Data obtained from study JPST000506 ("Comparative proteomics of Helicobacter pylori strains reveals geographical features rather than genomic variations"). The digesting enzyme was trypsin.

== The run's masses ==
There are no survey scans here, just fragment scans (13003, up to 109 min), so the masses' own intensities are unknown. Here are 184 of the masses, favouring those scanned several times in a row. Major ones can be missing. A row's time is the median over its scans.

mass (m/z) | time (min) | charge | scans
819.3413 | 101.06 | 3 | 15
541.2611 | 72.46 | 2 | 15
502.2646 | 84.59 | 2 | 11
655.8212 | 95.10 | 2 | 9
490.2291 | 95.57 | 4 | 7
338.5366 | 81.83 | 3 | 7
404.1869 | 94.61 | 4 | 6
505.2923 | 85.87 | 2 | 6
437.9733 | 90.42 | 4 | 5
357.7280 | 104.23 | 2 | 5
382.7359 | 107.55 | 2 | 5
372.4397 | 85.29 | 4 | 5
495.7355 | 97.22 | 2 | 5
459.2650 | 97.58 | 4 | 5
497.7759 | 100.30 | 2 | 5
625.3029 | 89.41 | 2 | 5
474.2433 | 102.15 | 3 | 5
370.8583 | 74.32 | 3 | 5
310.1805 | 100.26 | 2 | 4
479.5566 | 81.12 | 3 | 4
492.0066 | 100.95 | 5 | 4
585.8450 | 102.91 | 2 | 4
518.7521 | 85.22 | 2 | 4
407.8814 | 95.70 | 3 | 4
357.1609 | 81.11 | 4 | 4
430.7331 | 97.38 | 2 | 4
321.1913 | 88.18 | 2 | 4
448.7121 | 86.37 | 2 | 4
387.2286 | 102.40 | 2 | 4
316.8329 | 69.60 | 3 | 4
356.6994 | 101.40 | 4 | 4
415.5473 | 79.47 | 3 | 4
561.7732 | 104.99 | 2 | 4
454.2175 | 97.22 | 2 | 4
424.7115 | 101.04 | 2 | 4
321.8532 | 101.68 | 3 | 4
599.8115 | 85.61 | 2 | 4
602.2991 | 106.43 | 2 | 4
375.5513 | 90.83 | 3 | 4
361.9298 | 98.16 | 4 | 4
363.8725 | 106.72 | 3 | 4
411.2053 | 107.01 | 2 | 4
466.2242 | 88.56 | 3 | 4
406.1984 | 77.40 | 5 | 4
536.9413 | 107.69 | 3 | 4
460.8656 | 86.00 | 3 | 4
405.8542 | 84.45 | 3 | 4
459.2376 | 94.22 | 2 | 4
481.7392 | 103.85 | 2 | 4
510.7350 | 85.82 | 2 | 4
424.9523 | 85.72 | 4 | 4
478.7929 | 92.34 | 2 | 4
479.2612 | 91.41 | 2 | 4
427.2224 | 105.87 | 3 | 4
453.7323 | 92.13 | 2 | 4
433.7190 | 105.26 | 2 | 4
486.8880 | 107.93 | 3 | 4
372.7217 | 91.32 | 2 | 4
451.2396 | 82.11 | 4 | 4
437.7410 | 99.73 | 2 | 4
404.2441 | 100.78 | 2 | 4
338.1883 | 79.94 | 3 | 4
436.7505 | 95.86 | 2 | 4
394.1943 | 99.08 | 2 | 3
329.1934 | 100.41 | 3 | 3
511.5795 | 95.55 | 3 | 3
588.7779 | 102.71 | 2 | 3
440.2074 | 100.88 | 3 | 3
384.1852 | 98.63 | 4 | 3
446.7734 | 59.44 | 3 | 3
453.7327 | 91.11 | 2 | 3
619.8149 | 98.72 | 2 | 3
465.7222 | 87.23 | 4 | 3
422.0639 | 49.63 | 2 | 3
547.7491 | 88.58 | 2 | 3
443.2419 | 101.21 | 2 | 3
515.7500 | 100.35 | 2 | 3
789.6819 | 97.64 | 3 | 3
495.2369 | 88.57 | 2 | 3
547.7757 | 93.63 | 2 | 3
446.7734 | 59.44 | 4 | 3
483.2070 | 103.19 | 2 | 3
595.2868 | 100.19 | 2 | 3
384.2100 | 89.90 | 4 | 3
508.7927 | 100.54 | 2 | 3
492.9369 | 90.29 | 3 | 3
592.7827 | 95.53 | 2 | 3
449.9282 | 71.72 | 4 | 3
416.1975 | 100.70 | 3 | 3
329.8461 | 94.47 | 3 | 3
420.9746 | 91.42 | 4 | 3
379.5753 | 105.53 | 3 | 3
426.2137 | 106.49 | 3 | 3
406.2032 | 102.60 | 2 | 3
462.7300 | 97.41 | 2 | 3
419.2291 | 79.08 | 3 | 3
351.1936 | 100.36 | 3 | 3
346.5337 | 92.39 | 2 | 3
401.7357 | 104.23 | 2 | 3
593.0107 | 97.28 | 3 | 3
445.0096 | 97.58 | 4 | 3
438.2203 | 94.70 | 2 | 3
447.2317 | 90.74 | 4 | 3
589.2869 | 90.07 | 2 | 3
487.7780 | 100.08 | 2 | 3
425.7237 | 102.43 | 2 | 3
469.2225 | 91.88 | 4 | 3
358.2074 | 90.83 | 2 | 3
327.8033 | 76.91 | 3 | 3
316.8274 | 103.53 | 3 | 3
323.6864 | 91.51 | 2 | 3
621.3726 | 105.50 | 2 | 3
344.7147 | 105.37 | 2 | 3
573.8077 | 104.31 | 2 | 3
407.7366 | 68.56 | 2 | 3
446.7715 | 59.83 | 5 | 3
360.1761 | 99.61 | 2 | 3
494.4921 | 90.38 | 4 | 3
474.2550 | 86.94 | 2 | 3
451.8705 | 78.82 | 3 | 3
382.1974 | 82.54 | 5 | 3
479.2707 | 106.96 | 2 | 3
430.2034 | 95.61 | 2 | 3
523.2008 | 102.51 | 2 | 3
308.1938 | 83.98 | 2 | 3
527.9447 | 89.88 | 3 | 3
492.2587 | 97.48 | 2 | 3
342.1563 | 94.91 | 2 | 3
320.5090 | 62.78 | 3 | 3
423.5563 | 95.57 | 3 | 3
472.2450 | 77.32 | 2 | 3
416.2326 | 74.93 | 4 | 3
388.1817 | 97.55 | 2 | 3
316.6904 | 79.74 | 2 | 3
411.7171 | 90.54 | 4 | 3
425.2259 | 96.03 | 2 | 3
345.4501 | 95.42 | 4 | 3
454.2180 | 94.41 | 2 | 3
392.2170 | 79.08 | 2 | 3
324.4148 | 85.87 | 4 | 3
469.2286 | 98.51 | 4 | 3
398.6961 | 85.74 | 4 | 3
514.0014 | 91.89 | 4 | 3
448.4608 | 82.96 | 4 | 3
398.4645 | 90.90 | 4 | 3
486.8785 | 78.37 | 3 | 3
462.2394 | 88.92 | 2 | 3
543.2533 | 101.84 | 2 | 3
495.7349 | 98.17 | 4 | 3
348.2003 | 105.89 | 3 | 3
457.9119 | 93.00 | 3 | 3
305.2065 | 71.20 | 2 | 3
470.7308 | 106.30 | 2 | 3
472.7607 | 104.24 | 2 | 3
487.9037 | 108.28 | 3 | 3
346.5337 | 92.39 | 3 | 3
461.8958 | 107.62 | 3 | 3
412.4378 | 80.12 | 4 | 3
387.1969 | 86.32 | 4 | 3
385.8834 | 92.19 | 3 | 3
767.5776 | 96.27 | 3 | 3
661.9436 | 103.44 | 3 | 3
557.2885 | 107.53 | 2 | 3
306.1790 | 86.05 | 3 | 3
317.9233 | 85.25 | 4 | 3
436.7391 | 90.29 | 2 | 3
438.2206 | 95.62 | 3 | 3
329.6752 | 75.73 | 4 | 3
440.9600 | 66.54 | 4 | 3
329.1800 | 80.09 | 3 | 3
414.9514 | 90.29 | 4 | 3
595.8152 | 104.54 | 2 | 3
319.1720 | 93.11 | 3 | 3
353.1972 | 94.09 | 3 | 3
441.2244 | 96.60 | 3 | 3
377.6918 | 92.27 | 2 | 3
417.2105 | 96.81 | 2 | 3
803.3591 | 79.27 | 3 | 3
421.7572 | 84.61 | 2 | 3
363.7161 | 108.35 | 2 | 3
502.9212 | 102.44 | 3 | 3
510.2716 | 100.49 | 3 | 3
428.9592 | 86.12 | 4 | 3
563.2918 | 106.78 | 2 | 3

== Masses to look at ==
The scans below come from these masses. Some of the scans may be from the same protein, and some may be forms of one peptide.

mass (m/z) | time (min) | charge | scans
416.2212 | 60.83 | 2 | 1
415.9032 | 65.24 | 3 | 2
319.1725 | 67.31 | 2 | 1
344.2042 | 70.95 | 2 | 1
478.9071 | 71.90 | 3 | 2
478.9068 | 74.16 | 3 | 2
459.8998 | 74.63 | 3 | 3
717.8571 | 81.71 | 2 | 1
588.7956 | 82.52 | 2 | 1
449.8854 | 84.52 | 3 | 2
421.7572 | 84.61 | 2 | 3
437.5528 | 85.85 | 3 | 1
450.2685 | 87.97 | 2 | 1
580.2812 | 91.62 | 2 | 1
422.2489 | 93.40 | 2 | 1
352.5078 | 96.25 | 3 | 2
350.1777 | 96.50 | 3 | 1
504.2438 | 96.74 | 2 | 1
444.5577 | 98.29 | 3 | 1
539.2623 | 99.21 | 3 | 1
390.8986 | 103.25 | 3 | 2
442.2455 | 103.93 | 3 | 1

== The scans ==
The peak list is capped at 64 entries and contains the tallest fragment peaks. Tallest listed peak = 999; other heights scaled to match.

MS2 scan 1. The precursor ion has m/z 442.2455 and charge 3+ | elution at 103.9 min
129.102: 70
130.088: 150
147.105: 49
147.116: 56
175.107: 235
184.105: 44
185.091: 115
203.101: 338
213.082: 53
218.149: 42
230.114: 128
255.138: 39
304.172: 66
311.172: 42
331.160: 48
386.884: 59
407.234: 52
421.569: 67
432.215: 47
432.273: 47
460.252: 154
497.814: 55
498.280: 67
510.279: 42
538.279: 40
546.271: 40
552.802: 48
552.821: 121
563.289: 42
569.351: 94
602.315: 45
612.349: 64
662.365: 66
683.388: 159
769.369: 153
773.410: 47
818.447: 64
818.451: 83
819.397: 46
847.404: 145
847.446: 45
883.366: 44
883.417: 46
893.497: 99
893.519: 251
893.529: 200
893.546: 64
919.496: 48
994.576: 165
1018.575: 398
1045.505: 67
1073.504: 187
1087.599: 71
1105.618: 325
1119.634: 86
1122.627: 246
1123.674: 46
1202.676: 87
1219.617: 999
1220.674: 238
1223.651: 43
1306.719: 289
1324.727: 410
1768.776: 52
What each peak is:
129.102	y1-H2O
130.088	y1-NH3
147.116	y1
175.107	a2
185.091	b2-H2O
203.101	b2
218.149	y2
331.160	b3
432.215	b4
432.273	y4
552.821	y10-H2O++
563.289	int. PINHT
569.351	y5
612.349	y11++
683.388	y6
893.519	y8
994.576	y9
1105.618	y10-NH3
1122.627	y10
1223.651	y11
1324.727	p
Best hit: TTQTPINHTLAK (prob. 0.99)

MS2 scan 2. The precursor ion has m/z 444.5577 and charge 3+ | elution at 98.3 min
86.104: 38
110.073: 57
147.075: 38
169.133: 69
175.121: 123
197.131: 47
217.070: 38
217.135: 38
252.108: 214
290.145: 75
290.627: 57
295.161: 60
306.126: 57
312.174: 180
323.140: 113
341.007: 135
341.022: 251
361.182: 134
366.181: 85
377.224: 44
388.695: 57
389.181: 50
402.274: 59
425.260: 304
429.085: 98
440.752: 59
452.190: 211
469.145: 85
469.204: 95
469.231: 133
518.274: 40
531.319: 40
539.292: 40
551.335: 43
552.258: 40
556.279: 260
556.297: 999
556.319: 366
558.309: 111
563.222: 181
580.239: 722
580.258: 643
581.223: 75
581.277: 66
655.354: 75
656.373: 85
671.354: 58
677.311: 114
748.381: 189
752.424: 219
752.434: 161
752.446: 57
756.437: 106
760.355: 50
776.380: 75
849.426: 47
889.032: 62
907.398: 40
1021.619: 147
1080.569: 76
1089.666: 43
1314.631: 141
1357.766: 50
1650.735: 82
What each peak is:
110.073	imm H
175.121	y1
252.108	b2
290.627	b5++
312.174	y2
323.140	b3
388.695	b7++
425.260	y3
440.752	y7++
452.190	b4
556.297	y4
563.222	b5-NH3
580.239	b5
677.311	b6
752.424	y6
776.380	b7
907.398	b8
1080.569	y9
Best hit: NHAEQPVMIHR (prob. 0.99)

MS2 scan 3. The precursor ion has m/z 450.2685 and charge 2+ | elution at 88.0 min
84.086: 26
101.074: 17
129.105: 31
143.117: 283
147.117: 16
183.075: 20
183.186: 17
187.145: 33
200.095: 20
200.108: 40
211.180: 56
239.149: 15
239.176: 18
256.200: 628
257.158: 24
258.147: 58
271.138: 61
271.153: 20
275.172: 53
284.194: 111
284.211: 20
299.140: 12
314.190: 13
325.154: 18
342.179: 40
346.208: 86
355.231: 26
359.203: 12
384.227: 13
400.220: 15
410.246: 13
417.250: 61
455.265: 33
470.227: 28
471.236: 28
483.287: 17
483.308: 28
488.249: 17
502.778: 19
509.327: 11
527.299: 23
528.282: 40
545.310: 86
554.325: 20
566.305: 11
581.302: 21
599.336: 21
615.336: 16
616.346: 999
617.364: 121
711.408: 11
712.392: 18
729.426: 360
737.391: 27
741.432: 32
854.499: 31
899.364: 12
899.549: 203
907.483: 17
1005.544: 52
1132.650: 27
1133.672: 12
What each peak is:
143.117	a1
256.200	a2
258.147	y2-NH3
275.172	y2
284.194	b2
342.179	int. AQAA
346.208	y3
355.231	b3
384.227	int. LAQA
400.220	y4-NH3
417.250	y4
483.287	b4
528.282	y5-NH3
545.310	y5
554.325	b5
616.346	y6
712.392	y7-NH3
729.426	y7
Best hit: [Carbamidomethyl]-LLAQAAQK (prob. 0.85)

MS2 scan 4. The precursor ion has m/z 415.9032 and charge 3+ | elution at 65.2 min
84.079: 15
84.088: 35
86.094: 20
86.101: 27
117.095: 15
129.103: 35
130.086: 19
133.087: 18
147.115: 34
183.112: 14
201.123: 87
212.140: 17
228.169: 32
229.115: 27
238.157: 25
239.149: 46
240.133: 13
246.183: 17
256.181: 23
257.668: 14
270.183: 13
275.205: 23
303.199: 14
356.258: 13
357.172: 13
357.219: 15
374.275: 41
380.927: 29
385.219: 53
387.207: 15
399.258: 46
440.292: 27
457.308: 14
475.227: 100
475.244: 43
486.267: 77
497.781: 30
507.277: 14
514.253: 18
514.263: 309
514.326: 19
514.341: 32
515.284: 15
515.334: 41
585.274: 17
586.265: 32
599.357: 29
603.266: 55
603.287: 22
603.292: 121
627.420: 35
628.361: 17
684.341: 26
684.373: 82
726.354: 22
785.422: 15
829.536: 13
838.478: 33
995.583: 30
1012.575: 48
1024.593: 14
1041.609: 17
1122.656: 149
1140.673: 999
What each peak is:
86.094	imm L/I
129.103	y1-H2O
130.086	y1-NH3
147.115	y1
212.140	b2-H2O
486.267	b4
507.277	y9++
599.357	b5
Best hit: KTQQLSANQPK at M+3 (prob. 0.30)

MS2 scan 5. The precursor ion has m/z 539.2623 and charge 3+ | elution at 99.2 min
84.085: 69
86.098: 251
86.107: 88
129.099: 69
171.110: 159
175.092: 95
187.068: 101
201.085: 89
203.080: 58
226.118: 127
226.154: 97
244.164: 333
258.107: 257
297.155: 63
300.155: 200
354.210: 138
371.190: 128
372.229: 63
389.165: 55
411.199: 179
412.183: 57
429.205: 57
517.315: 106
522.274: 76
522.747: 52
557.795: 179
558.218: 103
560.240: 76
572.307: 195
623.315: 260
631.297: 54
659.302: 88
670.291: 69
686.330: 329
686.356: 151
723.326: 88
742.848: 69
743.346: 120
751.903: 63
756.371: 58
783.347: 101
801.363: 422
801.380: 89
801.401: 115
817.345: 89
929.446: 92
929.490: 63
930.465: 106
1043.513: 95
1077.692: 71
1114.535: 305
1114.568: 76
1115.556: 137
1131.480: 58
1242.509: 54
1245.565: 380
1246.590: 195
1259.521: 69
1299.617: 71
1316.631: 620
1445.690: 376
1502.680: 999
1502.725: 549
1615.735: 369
What each peak is:
86.098	imm L/I
171.110	b2
226.118	int. QP
226.154	y2-H2O
244.164	y2
258.107	int. EQ
300.155	b3
371.190	b4
372.229	y3
522.747	b10++
572.307	y5
670.291	b7-NH3
686.356	y6
723.326	y13++
742.848	y14-H2O++
743.346	y14-NH3++
801.380	y7
1043.513	y9
1114.535	y10
1245.565	y11
1299.617	y12-NH3
1316.631	y12
1445.690	y13
1502.680	y14
Best hit: LGEAMANKN[Deamidated]NAEQPK (prob. 0.70); alternatively LGEAMANKNN[Deamidated]AEQPK (prob. 0.20); alternatively LGEAMAN[Deamidated]KNNAEQPK (prob. 0.05)
The site of the modification is ambiguous.

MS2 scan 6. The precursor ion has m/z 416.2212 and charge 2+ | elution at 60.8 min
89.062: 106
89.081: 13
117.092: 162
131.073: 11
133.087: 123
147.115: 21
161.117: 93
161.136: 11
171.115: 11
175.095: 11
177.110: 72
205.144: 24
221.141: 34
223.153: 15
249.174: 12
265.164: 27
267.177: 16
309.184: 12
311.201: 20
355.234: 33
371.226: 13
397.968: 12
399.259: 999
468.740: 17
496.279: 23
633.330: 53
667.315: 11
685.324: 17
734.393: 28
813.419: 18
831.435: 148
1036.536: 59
What each peak is:
147.115	y1
171.115	a2
496.279	y4
633.330	y5
667.315	b6-H2O
685.324	b6
734.393	y6
831.435	p
Best hit: PTHSYVK (prob. 0.70)

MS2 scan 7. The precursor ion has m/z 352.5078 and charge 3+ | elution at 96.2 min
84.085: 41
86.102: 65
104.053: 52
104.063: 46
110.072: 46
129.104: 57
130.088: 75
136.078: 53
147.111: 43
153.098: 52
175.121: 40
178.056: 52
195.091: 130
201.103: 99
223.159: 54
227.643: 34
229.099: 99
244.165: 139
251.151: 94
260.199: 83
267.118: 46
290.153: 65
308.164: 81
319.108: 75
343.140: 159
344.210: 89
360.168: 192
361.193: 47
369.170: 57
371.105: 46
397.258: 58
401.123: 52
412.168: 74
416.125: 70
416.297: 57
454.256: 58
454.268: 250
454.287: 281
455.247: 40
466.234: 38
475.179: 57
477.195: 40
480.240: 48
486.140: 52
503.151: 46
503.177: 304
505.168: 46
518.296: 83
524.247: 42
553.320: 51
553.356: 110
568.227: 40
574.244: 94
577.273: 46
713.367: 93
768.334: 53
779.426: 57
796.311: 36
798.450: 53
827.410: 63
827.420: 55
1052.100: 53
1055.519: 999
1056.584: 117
What each peak is:
104.053	imm M
110.072	imm H
129.104	y1-H2O
130.088	y1-NH3
147.111	y1
201.103	a2
227.643	y4++
229.099	b2
260.199	y2
343.140	b3
397.258	y3
454.268	y4
475.179	a4
486.140	b4-NH3
503.177	b4
553.356	y5
713.367	y6
796.311	b7
827.420	y7
Best hit: PMNC[Carbamidomethyl]VGHIK (prob. 0.99)

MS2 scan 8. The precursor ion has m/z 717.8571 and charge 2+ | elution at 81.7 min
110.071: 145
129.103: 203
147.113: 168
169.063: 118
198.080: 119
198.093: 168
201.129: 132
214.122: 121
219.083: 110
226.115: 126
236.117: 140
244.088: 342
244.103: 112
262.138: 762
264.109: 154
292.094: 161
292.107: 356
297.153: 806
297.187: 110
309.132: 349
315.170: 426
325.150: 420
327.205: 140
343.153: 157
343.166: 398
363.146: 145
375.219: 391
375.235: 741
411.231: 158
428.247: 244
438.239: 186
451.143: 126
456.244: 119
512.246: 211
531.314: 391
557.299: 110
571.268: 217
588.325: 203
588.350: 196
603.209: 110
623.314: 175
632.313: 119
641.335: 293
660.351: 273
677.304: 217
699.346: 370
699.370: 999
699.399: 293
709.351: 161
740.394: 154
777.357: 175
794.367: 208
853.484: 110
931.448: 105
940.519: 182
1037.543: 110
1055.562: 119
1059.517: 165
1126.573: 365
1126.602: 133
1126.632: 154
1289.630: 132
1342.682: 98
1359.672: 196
What each peak is:
110.071	imm H
129.103	y1-H2O
147.113	y1
292.107	b2-NH3
309.132	b2
363.146	b3-NH3
623.314	y5-H2O
641.335	y5
677.304	b6-H2O
709.351	p-NH3++
740.394	y6
777.357	b7-NH3
794.367	b7
853.484	y7
931.448	b8
940.519	y8
1037.543	y9-H2O
1055.562	y9
1059.517	b9
1126.573	y10
Best hit: NH[Carbamidomethyl]ADSLVHQTQK (prob. 0.60); alternatively [Carbamidomethyl]-NHADSLVHQTQK (prob. 0.20)
The site of the modification is ambiguous.

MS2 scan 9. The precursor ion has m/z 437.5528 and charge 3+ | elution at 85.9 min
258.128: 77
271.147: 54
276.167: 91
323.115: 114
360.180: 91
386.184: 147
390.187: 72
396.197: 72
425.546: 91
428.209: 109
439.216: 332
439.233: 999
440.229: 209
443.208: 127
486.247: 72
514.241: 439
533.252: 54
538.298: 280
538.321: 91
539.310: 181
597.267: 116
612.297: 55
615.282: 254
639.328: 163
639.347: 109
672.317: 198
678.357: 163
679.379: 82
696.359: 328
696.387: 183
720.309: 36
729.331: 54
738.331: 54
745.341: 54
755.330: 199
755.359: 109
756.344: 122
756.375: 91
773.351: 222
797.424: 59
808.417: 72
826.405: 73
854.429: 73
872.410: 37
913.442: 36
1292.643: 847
What each peak is:
271.147	b2
276.167	y2
386.184	b3
428.209	b9-NH3++
439.233	y3
443.208	b4
514.241	b5
538.298	y4
597.267	b6-H2O
615.282	b6
639.347	y5
672.317	b7
678.357	y6-H2O
696.359	y6
755.330	b8-H2O
773.351	b8
797.424	y7
872.410	b9
Best hit: NRN[Deamidated]GATGTVYTR (prob. 0.90); alternatively N[Deamidated]RNGATGTVYTR (prob. 0.05)
The site of the modification is ambiguous.

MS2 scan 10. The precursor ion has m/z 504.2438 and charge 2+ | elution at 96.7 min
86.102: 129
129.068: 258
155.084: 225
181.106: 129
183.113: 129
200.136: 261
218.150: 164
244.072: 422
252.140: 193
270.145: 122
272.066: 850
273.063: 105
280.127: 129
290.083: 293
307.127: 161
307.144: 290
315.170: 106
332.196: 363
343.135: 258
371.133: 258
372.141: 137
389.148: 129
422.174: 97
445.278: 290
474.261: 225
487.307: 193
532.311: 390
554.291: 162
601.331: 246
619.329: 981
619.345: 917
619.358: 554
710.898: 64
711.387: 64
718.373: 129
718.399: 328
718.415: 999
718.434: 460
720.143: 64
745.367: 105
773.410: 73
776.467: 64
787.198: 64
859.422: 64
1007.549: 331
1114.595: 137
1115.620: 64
What each peak is:
218.150	y2
290.083	b2
315.170	y3-NH3
332.196	y3
389.148	b3
445.278	y4
532.311	y5
601.331	y6-H2O
619.345	y6
718.415	y7
Best hit: EC[Carbamidomethyl]VSSLNAK (prob. 0.99)

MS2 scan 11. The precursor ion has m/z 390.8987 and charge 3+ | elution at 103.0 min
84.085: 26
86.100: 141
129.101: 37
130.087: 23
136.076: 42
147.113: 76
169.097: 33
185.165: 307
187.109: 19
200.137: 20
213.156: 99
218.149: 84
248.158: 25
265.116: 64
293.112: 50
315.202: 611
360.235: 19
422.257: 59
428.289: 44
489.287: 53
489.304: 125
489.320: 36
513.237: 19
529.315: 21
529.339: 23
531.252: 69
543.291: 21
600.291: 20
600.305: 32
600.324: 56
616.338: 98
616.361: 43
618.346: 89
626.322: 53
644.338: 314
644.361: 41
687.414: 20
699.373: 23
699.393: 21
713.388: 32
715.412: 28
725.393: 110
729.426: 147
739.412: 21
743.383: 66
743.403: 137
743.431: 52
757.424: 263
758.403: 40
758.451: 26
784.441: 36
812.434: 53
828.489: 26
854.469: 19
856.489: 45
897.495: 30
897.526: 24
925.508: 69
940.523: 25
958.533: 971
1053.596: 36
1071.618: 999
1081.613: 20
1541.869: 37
What each peak is:
129.101	y1-H2O
130.087	y1-NH3
147.113	y1
169.097	int. PA
185.165	a2
200.137	y2-H2O
213.156	b2
218.149	y2
315.202	y3
422.257	y8++
428.289	y4
529.339	y5
687.414	y7
715.412	a7
725.393	b7-H2O
743.403	b7
828.489	a8
856.489	b8
940.523	y9-H2O
958.533	y9
1053.596	y10-H2O
1071.618	y10
Best hit: VIDRGTTIPAK (prob. 0.99)

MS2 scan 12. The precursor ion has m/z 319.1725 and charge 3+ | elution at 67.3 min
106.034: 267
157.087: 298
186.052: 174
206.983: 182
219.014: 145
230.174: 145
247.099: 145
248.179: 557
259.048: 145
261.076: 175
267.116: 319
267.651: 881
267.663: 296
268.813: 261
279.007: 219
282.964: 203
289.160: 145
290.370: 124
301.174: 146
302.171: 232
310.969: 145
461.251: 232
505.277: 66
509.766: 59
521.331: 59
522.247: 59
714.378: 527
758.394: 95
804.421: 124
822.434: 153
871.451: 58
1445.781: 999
What each peak is: none
Best hit: unknown

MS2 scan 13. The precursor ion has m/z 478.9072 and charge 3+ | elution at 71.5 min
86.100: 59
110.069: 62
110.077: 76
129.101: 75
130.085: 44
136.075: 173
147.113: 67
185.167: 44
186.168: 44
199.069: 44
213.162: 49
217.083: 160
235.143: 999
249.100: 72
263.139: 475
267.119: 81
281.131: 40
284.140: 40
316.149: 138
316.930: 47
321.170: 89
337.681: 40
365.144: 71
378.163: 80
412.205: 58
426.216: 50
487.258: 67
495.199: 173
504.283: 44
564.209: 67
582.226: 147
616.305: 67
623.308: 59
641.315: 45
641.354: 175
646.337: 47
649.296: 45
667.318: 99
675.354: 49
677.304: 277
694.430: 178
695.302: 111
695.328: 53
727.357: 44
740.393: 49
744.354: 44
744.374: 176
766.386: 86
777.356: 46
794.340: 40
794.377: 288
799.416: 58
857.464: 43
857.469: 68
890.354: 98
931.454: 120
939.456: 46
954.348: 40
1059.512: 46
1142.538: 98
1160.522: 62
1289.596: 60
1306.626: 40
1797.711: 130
What each peak is:
110.069	imm H
129.101	y1-H2O
130.085	y1-NH3
147.113	y1
281.131	a2
316.149	int. DSL
321.170	y5++
487.258	y4-NH3
495.199	b4
504.283	y4
564.209	b5-H2O
582.226	b5
623.308	y11-H2O++
667.318	a6
677.304	b6-H2O
695.302	b6
740.393	y6
766.386	a7
777.356	b7-NH3
794.377	b7
931.454	b8
1059.512	b9
1142.538	b10-H2O
1160.522	b10
Best hit: [Carbamidomethyl]-NHADSLVHQTQK (prob. 0.60); alternatively NH[Carbamidomethyl]ADSLVHQTQK (prob. 0.10)
The site of the modification is ambiguous.

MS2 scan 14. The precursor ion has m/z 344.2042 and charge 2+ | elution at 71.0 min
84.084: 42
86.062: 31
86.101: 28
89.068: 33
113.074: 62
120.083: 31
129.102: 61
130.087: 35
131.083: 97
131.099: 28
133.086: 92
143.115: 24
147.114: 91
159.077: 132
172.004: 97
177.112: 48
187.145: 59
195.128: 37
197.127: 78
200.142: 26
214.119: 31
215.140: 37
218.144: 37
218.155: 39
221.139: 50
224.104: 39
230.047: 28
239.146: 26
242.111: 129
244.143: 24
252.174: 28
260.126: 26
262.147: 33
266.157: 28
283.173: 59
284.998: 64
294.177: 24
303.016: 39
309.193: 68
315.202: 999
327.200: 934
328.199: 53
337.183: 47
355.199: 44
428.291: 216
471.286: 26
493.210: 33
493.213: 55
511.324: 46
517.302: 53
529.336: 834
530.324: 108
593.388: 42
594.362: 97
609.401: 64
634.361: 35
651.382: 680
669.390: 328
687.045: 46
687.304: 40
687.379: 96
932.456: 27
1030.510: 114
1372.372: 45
Compared with scan 11, this peptide measures about 483.28 Da lighter. The peaks in common include scan 11's y1, y2, y3, y4 and y5. Moved by the same mass: scan 11's b7 to 260.126 (b3 here).
What each peak is:
129.102	y1-H2O
130.087	y1-NH3
131.083	a2
147.114	y1
159.077	b2
200.142	y2-H2O
218.155	y2
242.111	b3-H2O
260.126	b3
315.202	y3
355.199	b4-H2O
428.291	y4
511.324	y5-H2O
529.336	y5
Best hit: GTTIPAK (prob. 0.90)

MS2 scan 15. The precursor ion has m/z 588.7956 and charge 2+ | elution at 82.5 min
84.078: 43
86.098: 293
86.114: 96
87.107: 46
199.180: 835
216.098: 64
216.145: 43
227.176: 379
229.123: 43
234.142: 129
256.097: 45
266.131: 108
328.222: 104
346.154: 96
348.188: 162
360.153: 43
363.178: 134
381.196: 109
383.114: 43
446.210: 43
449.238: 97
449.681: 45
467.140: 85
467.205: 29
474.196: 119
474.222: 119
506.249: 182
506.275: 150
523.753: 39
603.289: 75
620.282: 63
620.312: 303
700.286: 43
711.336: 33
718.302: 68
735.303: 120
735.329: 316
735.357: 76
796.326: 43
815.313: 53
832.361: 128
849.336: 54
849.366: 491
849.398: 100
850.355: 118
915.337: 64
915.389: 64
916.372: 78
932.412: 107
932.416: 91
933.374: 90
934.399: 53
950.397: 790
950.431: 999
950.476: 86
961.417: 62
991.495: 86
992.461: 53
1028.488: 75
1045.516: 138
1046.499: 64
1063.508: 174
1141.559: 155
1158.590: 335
What each peak is:
86.098	imm L/I
199.180	a2
216.098	int. TN
227.176	b2
234.142	y2
328.222	b3
348.188	y3
360.153	int. GTNS
449.238	y4
467.205	y9-NH3++
506.249	y5
620.312	y6
711.336	b7-NH3
718.302	y7-NH3
735.329	y7
849.366	y8
932.412	y9-H2O
933.374	y9-NH3
950.431	y9
1063.508	y10
Best hit: LLTNDNGTNSK (prob. 0.99)

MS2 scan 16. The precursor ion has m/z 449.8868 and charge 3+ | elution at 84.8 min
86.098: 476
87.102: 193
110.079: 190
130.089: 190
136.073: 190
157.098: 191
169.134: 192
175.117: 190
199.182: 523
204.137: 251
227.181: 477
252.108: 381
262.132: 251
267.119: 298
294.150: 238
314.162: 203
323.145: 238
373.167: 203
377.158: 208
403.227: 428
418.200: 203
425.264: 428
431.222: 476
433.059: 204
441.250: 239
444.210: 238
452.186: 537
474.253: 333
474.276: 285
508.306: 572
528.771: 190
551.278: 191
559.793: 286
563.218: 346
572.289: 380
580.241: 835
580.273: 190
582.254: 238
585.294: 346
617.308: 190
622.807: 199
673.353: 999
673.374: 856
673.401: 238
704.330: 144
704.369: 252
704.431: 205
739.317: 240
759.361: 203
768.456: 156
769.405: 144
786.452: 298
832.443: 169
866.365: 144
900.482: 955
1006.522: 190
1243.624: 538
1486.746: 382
Compared with scan 2, this peptide measures about 15.99 Da heavier. Recurring here: that scan's b2, b3, b4, b5, y1 and y3. Moved by the same mass: that scan's y4 to 572.289.
What each peak is:
86.098	imm L/I
175.117	y1
252.108	b2
323.145	b3
425.264	y3
444.210	p-NH3+++
452.186	b4
563.218	b5-NH3
572.289	y4
580.241	b5
617.308	y10++
Best hit: NHAEQPVM[Oxidation]IHR (prob. 0.90)

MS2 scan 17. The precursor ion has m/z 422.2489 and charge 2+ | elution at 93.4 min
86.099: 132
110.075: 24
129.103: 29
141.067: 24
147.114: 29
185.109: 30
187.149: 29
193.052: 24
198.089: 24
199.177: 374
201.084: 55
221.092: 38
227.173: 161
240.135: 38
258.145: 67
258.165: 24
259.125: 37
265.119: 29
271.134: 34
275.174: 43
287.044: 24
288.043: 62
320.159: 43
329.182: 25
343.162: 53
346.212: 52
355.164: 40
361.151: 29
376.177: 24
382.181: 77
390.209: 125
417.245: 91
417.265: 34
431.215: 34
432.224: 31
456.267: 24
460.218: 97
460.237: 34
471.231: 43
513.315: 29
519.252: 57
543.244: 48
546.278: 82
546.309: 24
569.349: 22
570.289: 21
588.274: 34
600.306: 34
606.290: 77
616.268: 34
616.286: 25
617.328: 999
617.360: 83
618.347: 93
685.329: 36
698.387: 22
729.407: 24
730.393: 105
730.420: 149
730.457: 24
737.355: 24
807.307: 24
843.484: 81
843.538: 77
Compared with scan 3, the neutral mass is about 56.04 Da lighter. Shared peaks include scan 3's y2, y3 and y4.
What each peak is:
86.099	imm L/I
129.103	y1-H2O
147.114	y1
199.177	a2
227.173	b2
258.145	y2-NH3
275.174	y2
329.182	y3-NH3
343.162	int. AQ[Deamidated]AA
346.212	y3
417.245	y4
546.278	y5
600.306	y6-NH3
617.328	y6
730.420	y7
Best hit: LLAQ[Deamidated]AAQK (prob. 0.98)

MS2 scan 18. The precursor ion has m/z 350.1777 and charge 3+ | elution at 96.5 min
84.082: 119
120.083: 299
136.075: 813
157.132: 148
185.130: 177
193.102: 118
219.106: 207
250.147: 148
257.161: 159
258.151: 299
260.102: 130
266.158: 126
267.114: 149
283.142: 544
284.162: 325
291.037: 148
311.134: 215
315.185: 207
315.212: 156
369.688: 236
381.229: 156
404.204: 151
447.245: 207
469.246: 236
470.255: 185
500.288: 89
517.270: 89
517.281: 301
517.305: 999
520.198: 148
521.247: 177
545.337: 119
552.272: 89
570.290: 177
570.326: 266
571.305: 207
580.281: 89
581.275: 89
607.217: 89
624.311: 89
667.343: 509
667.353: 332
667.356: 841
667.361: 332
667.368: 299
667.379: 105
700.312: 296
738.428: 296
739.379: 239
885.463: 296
What each peak is:
120.083	imm F
136.075	imm Y
266.158	y2-H2O
283.142	a2
311.134	b2
469.246	y4
521.247	int. PTNAH
570.290	y5
580.281	b5
667.353	y6
885.463	y8
Best hit: YFAPTNAHK (prob. 0.50)

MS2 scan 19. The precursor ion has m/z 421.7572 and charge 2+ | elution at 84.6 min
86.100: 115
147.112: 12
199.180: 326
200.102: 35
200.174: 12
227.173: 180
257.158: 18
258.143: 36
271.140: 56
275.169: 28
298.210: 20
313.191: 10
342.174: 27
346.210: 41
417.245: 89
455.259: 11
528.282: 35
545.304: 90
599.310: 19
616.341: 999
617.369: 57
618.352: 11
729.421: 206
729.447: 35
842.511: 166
Compared with scan 3, this peptide measures about 57.02 Da lighter. Recurring here: that scan's y2, y3, y4, y5, y6 and y7. Shifted by that mass: scan 3's b2 to 227.173, b3 to 298.210.
What each peak is:
147.112	y1
199.180	a2
200.102	int. AQ
227.173	b2
257.158	y2-H2O
258.143	y2-NH3
271.140	int. AQA
275.169	y2
298.210	b3
342.174	int. AQAA
346.210	y3
417.245	y4
528.282	y5-NH3
545.304	y5
599.310	y6-NH3
616.341	y6
729.421	y7
Best hit: LLAQAAQK (prob. 0.99)

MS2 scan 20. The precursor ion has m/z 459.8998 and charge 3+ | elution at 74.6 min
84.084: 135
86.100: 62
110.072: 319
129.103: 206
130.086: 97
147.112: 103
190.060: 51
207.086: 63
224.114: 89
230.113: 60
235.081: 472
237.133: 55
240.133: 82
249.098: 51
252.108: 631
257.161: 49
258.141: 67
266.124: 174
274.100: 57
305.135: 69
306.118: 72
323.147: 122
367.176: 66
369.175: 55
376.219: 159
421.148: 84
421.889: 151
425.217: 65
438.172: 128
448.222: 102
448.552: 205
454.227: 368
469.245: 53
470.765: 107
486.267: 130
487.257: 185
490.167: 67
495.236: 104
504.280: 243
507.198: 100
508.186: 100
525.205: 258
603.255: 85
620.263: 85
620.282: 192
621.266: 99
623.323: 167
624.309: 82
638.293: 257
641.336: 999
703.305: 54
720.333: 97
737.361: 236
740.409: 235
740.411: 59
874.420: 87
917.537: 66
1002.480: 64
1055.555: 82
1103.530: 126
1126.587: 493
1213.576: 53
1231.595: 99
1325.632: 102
What each peak is:
110.072	imm H
129.103	y1-H2O
130.086	y1-NH3
147.112	y1
224.114	a2
230.113	int. QT
235.081	b2-NH3
237.133	int. VH
252.108	b2
257.161	y2-H2O
258.141	y2-NH3
266.124	int. HQ
305.135	b3-H2O
306.118	b3-NH3
323.147	b3
367.176	int. HQT
376.219	y3
421.148	b4-NH3
421.889	y11+++
438.172	b4
454.227	p-NH3+++
470.765	y8++
486.267	y4-H2O
487.257	y4-NH3
495.236	int. HQTQ
504.280	y4
507.198	b5-H2O
508.186	b5-NH3
525.205	b5
620.282	b6-H2O
621.266	b6-NH3
623.323	y5-H2O
624.309	y5-NH3
638.293	b6
641.336	y5
720.333	b7-NH3
737.361	b7
740.409	y6
874.420	b8
1002.480	b9
1055.555	y9
1103.530	b10
1126.587	y10
1213.576	b11-H2O
1231.595	b11
Best hit: NHADSLVHQTQK (prob. 0.99)

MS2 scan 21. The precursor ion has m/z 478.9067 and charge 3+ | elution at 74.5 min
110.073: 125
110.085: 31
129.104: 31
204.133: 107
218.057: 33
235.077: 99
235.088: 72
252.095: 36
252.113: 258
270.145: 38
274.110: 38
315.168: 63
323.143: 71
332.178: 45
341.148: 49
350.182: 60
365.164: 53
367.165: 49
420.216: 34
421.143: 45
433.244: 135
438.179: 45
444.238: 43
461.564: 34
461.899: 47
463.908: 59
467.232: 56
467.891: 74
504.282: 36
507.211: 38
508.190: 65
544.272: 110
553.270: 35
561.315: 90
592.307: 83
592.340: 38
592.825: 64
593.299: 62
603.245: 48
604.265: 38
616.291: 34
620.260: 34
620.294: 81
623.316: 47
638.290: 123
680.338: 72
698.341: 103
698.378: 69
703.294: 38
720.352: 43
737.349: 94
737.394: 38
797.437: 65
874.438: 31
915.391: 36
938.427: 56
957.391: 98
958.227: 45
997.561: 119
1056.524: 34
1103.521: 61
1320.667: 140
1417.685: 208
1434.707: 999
What each peak is: none
Best hit: no confident match

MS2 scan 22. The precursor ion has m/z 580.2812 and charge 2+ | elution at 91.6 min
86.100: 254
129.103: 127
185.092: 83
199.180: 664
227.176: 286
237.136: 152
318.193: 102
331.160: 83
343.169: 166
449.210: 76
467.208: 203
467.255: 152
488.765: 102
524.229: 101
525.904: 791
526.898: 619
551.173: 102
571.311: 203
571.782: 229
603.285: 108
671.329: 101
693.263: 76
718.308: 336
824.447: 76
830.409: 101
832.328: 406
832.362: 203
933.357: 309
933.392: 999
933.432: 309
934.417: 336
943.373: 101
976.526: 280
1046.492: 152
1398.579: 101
Relative to scan 15, this peptide measures about 17.03 Da lighter. Recurring here: scan 15's b2. Moved by the same mass: that scan's y3 to 331.160, y6 to 603.285, y7 to 718.308, y8 to 832.328, y9 to 933.392.
What each peak is:
129.103	y1-H2O
199.180	a2
227.176	b2
331.160	y3
467.208	y9++
603.285	y6
671.329	b6
718.308	y7
832.328	y8
933.392	y9
1046.492	y10
Best hit: LLTNDNGTN[Ammonia-loss]SK (prob. 0.50); alternatively LLTNDN[Ammonia-loss]GTNSK (prob. 0.20)
The site of the modification is ambiguous.

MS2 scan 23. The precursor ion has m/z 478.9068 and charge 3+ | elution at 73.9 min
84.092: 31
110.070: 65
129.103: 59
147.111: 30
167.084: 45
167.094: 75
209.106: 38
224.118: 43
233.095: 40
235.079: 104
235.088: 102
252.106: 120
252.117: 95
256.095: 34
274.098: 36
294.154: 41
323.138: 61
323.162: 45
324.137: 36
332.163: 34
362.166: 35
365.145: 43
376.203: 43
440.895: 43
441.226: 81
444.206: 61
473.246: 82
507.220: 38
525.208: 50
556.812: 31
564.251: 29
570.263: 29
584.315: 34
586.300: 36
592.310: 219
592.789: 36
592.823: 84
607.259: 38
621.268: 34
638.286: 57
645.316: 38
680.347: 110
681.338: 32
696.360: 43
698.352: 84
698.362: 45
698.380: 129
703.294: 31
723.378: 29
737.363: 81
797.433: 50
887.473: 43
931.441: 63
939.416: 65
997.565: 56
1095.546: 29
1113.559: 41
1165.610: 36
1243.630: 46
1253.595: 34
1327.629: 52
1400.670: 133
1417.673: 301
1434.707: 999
Compared with scan 20, this peptide measures about 57.02 Da heavier. The peaks in common include that scan's b2, b5, b6, b7 and y1. Moved by the same mass, divided by the ion's charge: that scan's b8 to 931.441, y5 to 698.362, y6 to 797.433, y11+++ to 440.895.
What each peak is:
110.070	imm H
129.103	y1-H2O
147.111	y1
224.118	a2
252.106	b2
440.895	y11+++
525.208	b5
592.310	y10++
621.268	b6-NH3
638.286	b6
680.347	y5-H2O
681.338	y5-NH3
698.362	y5
737.363	b7
797.433	y6
931.441	b8
1095.546	y9-NH3
1165.610	y10-H2O
1434.707	p
Best hit: NHADSLVH[Carbamidomethyl]QTQK (prob. 0.90)

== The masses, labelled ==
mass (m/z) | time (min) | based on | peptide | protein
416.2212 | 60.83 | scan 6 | PTHSYVK (uncertain) | ppa, if the peptide is right
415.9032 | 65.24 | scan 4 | KTQQLSANQPK at M+3 (only a guess) | a variant or close relative of hopQ, if the peptide is right
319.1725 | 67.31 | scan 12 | unassigned | -
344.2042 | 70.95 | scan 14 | GTTIPAK | dnaK
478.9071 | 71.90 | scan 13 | [Carbamidomethyl]-NHADSLVHQTQK (uncertain) | a variant or close relative of dnaK, if the peptide is right
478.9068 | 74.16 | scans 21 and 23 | NHADSLVH[Carbamidomethyl]QTQK | a variant or close relative of dnaK
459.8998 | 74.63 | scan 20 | NHADSLVHQTQK | a variant or close relative of dnaK
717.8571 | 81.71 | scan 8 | NH[Carbamidomethyl]ADSLVHQTQK (uncertain) | a variant or close relative of dnaK, if the peptide is right
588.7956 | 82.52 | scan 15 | LLTNDNGTNSK | a variant or close relative of hopQ
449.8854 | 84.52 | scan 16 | NHAEQPVM[Oxidation]IHR | thrS
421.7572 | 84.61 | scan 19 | LLAQAAQK | dnaK
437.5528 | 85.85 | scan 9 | NRN[Deamidated]GATGTVYTR (site uncertain) | Replicative DNA helicase (A0A6F8EFF1)
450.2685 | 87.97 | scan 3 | [Carbamidomethyl]-LLAQAAQK | dnaK
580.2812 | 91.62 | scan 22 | LLTNDNGTN[Ammonia-loss]SK (uncertain) | a variant or close relative of hopQ, if the peptide is right
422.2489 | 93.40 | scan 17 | LLAQ[Deamidated]AAQK | dnaK
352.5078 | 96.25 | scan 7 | PMNC[Carbamidomethyl]VGHIK | thrS
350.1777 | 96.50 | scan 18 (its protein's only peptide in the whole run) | YFAPTNAHK (only a guess) | HP0268 domain-containing protein (A0A024C420), if the peptide is right (rests on one peptide)
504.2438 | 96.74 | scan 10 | EC[Carbamidomethyl]VSSLNAK | cagE
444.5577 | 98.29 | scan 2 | NHAEQPVMIHR | thrS
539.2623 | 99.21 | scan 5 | LGEAMANKN[Deamidated]NAEQPK (site uncertain) | dnaK
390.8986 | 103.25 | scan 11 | VIDRGTTIPAK | dnaK
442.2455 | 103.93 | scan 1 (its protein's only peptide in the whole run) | TTQTPINHTLAK | Flagellar hook-length control protein FliK (A0A496H3R6) (rests on one peptide)

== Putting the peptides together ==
- Scans 2, 7 and 16: 2 peptides of Threonine--tRNA ligase (thrS, P56071). These scans cover residues 307-315 and 477-487 of its 612 residues.
- Scans 3, 5, 11, 14, 17, 19, 20 and 23: 5 peptides of Chaperone protein DnaK (dnaK, P55994) or of its close relatives. Scans 8 and 13 may belong here too.